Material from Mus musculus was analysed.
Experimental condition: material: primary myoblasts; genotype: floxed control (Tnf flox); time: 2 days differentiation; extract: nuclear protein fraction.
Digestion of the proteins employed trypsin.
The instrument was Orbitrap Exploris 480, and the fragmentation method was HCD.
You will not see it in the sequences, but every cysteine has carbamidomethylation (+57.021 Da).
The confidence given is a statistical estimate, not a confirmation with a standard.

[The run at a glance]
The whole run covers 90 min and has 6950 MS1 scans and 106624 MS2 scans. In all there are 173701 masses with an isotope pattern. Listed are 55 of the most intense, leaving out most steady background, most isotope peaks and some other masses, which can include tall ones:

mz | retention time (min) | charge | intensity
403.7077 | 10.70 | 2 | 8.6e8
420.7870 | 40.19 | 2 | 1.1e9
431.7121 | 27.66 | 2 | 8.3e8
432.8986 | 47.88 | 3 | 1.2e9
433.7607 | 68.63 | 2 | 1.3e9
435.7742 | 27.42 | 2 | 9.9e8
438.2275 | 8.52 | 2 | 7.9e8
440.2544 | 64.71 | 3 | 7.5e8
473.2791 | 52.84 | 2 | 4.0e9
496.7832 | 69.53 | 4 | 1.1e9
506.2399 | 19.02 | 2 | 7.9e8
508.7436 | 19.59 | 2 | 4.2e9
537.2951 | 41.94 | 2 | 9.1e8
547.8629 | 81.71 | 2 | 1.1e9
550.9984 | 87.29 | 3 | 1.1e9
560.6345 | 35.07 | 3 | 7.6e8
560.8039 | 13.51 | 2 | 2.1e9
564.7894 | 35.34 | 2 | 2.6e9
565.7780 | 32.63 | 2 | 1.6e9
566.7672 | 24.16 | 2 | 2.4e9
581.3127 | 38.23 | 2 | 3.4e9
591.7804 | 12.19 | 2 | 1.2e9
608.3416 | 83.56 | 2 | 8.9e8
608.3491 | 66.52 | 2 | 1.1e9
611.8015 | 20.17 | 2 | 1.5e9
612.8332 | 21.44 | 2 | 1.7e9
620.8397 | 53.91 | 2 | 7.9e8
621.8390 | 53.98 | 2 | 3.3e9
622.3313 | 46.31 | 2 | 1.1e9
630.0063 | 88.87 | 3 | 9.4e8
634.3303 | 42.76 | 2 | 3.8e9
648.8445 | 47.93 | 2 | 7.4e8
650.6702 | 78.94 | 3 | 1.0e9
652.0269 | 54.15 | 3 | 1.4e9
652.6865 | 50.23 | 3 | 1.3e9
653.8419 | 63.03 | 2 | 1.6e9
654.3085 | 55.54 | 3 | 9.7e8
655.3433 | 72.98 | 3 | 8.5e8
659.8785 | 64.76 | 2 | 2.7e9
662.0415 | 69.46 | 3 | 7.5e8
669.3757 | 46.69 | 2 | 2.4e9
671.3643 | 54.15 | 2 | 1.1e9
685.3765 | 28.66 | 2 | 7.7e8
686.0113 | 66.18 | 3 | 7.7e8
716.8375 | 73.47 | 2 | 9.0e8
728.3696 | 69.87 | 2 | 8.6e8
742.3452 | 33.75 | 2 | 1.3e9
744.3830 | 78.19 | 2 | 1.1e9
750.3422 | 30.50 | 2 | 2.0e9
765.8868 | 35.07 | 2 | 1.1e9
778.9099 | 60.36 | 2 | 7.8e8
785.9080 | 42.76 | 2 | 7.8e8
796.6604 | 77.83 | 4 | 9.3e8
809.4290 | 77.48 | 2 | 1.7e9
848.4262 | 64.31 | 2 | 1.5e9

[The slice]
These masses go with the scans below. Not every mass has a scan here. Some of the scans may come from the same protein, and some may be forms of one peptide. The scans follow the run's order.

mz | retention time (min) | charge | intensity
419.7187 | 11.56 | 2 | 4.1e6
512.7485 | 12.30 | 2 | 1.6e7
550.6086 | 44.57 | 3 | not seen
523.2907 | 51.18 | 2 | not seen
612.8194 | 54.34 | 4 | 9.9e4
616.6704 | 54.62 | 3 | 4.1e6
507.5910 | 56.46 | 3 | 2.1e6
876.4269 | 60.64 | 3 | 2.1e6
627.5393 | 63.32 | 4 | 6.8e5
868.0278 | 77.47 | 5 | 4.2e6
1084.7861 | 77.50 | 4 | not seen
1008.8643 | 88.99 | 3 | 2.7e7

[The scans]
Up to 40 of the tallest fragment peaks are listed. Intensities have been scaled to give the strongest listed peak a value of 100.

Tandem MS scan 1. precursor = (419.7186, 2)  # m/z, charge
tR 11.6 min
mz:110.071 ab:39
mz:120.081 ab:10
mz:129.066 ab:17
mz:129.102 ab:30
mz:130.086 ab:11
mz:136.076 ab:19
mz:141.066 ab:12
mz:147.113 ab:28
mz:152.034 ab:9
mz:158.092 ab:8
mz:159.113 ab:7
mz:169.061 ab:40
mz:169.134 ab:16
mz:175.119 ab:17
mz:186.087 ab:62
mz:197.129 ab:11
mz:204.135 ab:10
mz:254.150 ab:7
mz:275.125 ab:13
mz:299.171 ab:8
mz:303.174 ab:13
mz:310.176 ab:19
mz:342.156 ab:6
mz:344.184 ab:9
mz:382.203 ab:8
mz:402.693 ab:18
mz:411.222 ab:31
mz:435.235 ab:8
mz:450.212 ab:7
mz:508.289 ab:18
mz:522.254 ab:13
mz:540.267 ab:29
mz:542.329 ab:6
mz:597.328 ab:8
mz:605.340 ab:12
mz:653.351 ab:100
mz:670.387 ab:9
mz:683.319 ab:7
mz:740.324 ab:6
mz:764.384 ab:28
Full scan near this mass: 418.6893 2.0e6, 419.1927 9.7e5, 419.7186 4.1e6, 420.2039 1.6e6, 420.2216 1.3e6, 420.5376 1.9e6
Peptide candidates:
1. GQLETYK [0.99]
Explained peaks: 653.35 [y5], 186.09 [b2], 169.06 [b2-NH3], 411.22 [y3], 129.10 [y1-H2O], 540.27 [y4], 147.11 [y1], 764.38 [y6-NH3], 136.08 [Imm-Y], 310.18 [y2], 522.25 [y4-H2O], 130.09 [y1-NH3], 344.18 [internal LET], 158.09 [a2], 382.20 [y6-H2O^2+], 299.17 [b3]

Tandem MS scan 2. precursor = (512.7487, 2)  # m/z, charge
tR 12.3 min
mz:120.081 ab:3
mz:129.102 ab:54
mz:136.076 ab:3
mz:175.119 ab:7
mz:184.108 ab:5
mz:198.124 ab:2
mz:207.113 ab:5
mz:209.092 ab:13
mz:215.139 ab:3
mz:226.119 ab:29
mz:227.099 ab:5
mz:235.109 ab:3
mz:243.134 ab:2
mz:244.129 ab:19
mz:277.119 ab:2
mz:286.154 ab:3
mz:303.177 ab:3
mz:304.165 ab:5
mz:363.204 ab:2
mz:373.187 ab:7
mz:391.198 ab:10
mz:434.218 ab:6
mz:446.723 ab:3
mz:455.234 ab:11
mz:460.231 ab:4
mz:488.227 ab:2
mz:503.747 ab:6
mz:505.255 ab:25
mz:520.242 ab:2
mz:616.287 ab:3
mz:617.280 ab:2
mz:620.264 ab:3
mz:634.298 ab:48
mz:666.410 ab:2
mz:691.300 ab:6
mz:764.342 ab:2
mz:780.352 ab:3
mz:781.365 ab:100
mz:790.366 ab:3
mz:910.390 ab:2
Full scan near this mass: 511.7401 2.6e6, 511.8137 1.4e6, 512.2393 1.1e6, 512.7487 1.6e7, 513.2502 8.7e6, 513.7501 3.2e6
Peptide candidates:
1. DKFEAMQR [0.99]
Explained peaks: 781.37 [y6], 634.30 [y5], 226.12 [b2-H2O], 505.26 [y4], 244.13 [b2], 455.23 [y7^2+], 391.20 [b3], 175.12 [y1], 373.19 [b3-H2O], 503.75 [precursor-H2O^2+], 434.22 [y3], 120.08 [Imm-F], 286.15 [y2-NH3], 303.18 [y2], 616.29 [y5-H2O], 446.72 [y7-NH3^2+], 764.34 [y6-NH3], 520.24 [b4], 277.12 [internal FE], 363.20 [a3], 488.23 [y4-NH3]

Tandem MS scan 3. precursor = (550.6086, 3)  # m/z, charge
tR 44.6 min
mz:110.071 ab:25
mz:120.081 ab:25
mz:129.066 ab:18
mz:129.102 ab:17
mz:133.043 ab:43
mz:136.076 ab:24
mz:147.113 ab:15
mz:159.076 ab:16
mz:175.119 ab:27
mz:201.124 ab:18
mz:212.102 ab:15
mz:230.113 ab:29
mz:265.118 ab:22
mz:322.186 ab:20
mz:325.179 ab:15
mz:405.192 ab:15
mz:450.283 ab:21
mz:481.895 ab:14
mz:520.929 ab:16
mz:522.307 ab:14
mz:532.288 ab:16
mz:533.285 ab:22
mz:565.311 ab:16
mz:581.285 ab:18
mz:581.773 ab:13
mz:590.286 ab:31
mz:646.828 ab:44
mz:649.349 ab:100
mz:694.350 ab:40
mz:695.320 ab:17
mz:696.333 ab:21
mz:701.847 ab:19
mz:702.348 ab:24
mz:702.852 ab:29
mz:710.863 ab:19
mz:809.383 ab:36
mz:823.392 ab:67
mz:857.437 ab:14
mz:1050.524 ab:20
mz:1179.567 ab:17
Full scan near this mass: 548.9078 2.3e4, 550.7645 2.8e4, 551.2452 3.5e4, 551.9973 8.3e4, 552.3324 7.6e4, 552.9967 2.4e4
Peptide candidates:
1. QTQLEQLQEETFR [0.99]
Explained peaks: 646.83 [y10^2+], 809.38 [y6], 590.29 [y9^2+], 702.85 [y11-NH3^2+ iso1], 230.11 [b2], 175.12 [y1], 120.08 [Imm-F], 702.35 [y11-NH3^2+], 1050.52 [y8], 322.19 [y2], 710.86 [y11^2+], 701.85 [y11-H2O^2+], 581.29 [y9-H2O^2+], 1179.57 [y9], 212.10 [b2-H2O], 405.19 [y6^2+], 581.77 [y9-NH3^2+]

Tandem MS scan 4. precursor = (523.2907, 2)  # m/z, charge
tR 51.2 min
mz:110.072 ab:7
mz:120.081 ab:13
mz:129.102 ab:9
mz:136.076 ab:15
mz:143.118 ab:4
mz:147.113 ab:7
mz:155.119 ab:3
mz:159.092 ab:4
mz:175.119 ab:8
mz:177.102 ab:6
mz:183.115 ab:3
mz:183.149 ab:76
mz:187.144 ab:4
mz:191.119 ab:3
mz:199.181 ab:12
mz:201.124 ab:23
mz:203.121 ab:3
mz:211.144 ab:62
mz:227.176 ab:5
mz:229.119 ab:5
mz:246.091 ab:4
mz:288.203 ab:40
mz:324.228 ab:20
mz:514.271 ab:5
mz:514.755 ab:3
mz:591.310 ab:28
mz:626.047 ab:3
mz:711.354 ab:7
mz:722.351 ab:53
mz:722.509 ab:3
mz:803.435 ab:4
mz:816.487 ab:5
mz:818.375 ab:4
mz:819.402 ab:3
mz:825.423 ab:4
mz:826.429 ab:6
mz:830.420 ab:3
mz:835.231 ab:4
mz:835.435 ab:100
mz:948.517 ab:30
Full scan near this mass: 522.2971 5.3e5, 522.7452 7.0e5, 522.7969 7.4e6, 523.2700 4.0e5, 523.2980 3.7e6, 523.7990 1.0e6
Peptide candidates:
1. PLLMSTDLR [0.99]
Explained peaks: 835.44 [y7], 183.15 [a2], 211.14 [b2], 722.35 [y6], 288.20 [y2], 948.52 [y8], 591.31 [y5], 201.12 [internal DL-CO], 324.23 [b3], 199.18 [internal LL-CO], 175.12 [y1], 227.18 [internal LL], 229.12 [internal DL]

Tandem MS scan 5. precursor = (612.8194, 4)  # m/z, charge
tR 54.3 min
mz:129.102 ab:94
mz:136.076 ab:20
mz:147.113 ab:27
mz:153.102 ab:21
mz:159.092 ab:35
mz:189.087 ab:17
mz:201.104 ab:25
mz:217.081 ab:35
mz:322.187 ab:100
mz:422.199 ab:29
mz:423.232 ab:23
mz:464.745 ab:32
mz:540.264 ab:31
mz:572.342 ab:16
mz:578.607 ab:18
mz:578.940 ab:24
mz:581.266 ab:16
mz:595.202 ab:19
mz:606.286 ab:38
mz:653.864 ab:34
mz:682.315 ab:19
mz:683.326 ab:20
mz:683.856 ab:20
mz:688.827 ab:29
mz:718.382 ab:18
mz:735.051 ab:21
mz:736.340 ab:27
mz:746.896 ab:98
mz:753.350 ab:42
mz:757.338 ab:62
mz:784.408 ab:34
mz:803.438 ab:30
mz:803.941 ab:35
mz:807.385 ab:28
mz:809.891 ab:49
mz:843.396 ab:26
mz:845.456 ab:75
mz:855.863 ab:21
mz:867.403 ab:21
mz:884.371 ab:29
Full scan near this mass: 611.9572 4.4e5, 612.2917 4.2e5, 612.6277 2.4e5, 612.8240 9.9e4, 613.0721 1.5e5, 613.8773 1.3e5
Peptide candidates:
1. PMEDKELLGEYGLKPQCTVIK [0.90]
Explained peaks: 746.90 [y13^2+], 129.10 [y1-H2O], 845.46 [y7], 803.94 [y14^2+ iso1], 784.41 [y20^3+], 653.86 [y11^2+], 803.44 [y14^2+], 422.20 [b7^2+], 147.11 [y1], 843.40 [b7], 201.10 [a2], 423.23 [y7^2+], 136.08 [Imm-Y], 718.38 [y12^2+]

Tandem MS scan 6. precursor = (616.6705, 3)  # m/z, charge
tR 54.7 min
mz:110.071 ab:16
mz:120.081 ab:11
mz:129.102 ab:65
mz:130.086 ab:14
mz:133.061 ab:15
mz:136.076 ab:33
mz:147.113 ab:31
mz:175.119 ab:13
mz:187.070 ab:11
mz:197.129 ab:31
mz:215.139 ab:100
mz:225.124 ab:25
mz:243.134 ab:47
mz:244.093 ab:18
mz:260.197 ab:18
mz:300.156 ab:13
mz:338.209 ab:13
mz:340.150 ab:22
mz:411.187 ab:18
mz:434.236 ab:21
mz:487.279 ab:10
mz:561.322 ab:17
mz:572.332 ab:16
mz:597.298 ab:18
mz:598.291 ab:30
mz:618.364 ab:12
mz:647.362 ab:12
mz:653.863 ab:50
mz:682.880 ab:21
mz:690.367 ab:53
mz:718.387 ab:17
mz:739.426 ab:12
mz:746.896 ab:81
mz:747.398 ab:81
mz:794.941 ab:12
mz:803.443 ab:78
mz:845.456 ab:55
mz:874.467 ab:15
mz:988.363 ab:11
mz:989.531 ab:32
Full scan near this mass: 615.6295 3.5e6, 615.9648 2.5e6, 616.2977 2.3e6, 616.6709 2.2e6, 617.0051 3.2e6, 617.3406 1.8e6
Against scan 5, the neutral mass is about 600.26 Da lighter. The peaks in common include scan 5's y1, y7, y11^2+, y12^2+, y13^2+ and y14^2+. Moved by the same mass: that scan's b7 to 243.13 (b2 here).
Peptide candidates:
1. ELLGEYGLKPQCTVIK [0.99]
Explained peaks: 215.14 [a2], 747.40 [y13^2+ iso1], 746.90 [y13^2+], 803.44 [y14^2+], 129.10 [y1-H2O], 845.46 [y7], 653.86 [y11^2+], 243.13 [b2], 136.08 [Imm-Y], 147.11 [y1], 225.12 [b2-H2O], 260.20 [y2], 718.39 [y12^2+], 572.33 [y10^2+], 130.09 [y1-NH3], 338.21 [b3-H2O], 300.16 [internal LGE], 187.07 [internal GE], 487.28 [y8^2+]

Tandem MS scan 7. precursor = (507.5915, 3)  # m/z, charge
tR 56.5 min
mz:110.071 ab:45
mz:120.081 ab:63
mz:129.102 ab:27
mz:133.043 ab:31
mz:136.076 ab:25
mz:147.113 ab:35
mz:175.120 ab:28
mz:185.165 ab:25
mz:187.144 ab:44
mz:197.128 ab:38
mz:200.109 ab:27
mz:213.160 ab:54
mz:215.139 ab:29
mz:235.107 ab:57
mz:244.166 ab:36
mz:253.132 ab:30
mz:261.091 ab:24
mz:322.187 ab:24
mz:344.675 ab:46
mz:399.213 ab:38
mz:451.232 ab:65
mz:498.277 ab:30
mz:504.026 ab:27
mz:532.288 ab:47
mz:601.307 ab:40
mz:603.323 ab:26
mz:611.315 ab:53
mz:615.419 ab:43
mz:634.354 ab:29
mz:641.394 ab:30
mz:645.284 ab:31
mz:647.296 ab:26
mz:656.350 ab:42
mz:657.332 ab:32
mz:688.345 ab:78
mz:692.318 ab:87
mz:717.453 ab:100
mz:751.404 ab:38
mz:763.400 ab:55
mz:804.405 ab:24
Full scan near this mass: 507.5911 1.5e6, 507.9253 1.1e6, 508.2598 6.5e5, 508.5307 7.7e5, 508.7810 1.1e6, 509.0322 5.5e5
Peptide candidates:
1. FHCSLLELNYPK [0.90]
Explained peaks: 120.08 [Imm-F], 763.40 [y6], 110.07 [Imm-H], 244.17 [y2], 147.11 [y1], 133.04 [Imm-C(cam)], 645.28 [b5], 634.35 [y5], 129.10 [y1-H2O], 136.08 [Imm-Y]

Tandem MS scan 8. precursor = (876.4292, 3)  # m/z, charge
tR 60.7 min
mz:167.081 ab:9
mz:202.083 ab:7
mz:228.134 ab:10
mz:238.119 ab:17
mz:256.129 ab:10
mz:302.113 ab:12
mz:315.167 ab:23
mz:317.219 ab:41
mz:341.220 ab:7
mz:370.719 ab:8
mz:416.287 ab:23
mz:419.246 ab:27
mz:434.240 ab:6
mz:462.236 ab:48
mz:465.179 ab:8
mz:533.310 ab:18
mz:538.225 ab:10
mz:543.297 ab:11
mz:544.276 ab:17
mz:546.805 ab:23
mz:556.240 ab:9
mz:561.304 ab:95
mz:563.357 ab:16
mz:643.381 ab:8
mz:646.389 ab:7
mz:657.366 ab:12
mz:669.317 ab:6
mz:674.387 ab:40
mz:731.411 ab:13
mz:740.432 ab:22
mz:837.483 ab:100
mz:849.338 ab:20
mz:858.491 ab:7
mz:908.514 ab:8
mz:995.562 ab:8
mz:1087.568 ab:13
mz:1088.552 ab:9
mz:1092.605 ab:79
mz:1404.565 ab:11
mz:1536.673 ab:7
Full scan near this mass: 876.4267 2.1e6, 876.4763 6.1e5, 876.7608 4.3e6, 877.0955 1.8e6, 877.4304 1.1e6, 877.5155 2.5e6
Peptide candidates:
1. WDYPEGTPSGGSSTLPSAPPPASAGLK [0.90]
Explained peaks: 837.48 [y9], 1092.61 [y12], 317.22 [y3], 419.25 [y9^2+], 546.81 [y12^2+], 740.43 [y8], 849.34 [b7], 238.12 [internal GTP-H2O], 302.11 [b2], 1404.57 [b14-H2O], 256.13 [internal GTP], 995.56 [y11], 908.51 [y10], 643.38 [y7], 370.72 [y8^2+], 465.18 [b3], 202.08 [internal SGG]

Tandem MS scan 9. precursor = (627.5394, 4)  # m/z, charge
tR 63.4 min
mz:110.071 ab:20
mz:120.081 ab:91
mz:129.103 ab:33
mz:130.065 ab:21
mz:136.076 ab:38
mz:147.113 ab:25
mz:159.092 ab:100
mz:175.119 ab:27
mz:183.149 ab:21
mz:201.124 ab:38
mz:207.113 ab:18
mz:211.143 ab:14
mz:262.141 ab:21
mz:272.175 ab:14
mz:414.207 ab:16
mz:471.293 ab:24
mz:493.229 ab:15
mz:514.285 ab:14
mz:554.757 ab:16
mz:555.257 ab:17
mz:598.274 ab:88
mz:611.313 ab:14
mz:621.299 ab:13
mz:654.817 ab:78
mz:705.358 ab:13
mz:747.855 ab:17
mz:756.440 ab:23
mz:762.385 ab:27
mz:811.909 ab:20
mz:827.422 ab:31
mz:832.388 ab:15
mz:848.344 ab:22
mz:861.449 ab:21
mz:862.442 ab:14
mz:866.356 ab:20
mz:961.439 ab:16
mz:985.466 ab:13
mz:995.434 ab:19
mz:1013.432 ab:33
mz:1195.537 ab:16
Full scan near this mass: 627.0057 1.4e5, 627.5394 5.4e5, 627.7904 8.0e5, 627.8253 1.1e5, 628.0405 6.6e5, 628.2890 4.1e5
Peptide candidates:
1. EQVHEDQFWLSFEGRPMEDK [0.90]
Explained peaks: 159.09 [Imm-W], 120.08 [Imm-F], 598.27 [y10^2+], 654.82 [y11^2+], 201.12 [internal LS], 1013.43 [b8], 129.10 [y1-H2O], 147.11 [y1], 262.14 [y2], 110.07 [Imm-H], 866.36 [b7], 747.86 [y12^2+], 555.26 [y9^2+ iso1], 554.76 [y9^2+], 961.44 [y8], 1195.54 [y10]

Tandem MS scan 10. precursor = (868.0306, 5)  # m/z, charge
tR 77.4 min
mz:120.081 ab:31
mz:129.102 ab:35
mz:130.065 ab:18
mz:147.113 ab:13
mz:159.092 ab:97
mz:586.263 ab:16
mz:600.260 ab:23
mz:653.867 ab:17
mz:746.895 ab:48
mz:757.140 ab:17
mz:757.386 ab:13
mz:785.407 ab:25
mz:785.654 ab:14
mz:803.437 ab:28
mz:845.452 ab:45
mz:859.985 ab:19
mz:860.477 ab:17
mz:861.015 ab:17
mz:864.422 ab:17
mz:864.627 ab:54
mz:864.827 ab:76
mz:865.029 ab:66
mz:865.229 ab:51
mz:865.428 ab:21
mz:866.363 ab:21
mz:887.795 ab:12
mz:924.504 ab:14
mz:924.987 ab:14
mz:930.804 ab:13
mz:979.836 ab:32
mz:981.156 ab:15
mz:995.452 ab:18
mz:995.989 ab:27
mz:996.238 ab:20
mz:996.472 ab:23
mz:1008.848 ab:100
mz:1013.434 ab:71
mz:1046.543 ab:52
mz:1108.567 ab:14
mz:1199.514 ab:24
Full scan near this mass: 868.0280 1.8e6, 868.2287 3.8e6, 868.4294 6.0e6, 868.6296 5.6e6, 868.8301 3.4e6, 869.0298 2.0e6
Relative to scan 9, the neutral mass is about 1828.99 Da heavier. The peaks in common include scan 9's b7, b8 and y1.
Peptide candidates:
1. EQVHEDQFWLSFEGRPMEDKELLGEYGLKPQCTVIK [0.90]
Explained peaks: 1008.85 [y26^3+], 159.09 [Imm-W], 864.83 [precursor-NH3^5+ iso1], 1013.43 [b8], 865.03 [precursor-NH3^5+ iso2], 864.63 [precursor-NH3^5+], 1046.54 [y27^3+], 865.23 [precursor-NH3^5+ iso3], 746.90 [y13^2+], 845.45 [y7], 129.10 [y1-H2O], 979.84 [y25^3+], 120.08 [Imm-F], 803.44 [y14^2+], 1199.51 [b9], 600.26 [b9^2+], 866.36 [b7], 859.99 [y15^2+], 864.42 [precursor-H2O^5+], 653.87 [y11^2+], 586.26 [internal PQCTV], 924.50 [y16^2+], 1108.57 [y28^3+], 930.80 [y24^3+], 147.11 [y1], 887.80 [y23^3+]

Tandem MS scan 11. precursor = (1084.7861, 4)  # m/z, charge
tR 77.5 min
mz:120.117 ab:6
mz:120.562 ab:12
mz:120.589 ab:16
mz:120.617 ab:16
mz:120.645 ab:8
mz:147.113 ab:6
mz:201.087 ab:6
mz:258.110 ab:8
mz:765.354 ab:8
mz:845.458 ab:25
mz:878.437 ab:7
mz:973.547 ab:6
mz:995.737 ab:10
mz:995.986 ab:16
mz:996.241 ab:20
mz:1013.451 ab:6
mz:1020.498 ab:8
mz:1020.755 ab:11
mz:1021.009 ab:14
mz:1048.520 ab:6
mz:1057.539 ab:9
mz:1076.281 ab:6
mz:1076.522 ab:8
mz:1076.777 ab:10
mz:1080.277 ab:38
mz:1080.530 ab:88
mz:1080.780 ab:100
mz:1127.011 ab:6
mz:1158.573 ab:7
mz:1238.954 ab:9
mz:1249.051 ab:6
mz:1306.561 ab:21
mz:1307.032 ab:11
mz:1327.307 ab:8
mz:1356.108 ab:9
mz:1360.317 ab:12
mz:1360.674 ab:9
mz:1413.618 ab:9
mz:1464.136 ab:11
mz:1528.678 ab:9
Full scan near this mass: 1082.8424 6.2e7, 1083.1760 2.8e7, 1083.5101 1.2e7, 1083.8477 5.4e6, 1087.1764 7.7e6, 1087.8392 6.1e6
The same neutral mass as scan 10, at another charge and at about the same time. Recurring here: scan 10's b8, y1 and y7.
Peptide candidates:
1. EQVHEDQFWLSFEGRPMEDKELLGEYGLKPQCTVIK [0.60]
Explained peaks: 1080.78 [precursor-NH3^4+ iso1], 1080.53 [precursor-NH3^4+], 1080.28 [precursor-H2O^4+], 845.46 [y7], 996.24 [y33^4+ iso2], 995.99 [y33^4+ iso1], 1360.32 [y34^3+], 995.74 [y33^4+], 1528.68 [b12-H2O], 258.11 [b2], 1327.31 [y33^3+], 1013.45 [b8], 147.11 [y1], 973.55 [y8]

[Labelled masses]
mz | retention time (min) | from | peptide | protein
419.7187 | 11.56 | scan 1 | GQLETYK | Hook3
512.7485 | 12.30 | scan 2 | DKFEAMQR | Nexn
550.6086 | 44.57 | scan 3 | QTQLEQLQEETFR | Hook3
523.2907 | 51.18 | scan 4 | PLLMSTDLR | Naga
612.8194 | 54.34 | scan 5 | PMEDKELLGEYGLKPQCTVIK | Isg15
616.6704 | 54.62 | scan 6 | ELLGEYGLKPQCTVIK | Isg15
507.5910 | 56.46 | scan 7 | FHCSLLELNYPK | Naga
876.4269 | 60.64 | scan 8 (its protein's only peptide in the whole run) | WDYPEGTPSGGSSTLPSAPPPASAGLK | Nbdy (rests on one peptide)
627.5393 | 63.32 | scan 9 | EQVHEDQFWLSFEGRPMEDK | Isg15
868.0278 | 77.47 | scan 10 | EQVHEDQFWLSFEGRPMEDKELLGEYGLKPQCTVIK | Isg15
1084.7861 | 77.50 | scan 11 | EQVHEDQFWLSFEGRPMEDKELLGEYGLKPQCTVIK (uncertain) | Isg15, if the peptide is right
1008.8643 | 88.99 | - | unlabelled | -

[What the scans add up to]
- Scans 1 and 3: 2 peptides of Protein Hook homolog 3 (Hook3, Q8BUK6). These scans cover residues 248-260 and 366-372 of its 718 residues.
- Scans 4 and 7: 2 peptides of Alpha-N-acetylgalactosaminidase (Naga, Q9QWR8). These scans cover residues 279-287 and 351-362 of its 415 residues.
- Scans 5, 6, 9 and 10: 4 peptides of Ubiquitin-like protein ISG15 (Isg15, Q64339). These scans cover residues 113-148 of its 161 residues. Scan 11 may belong here too.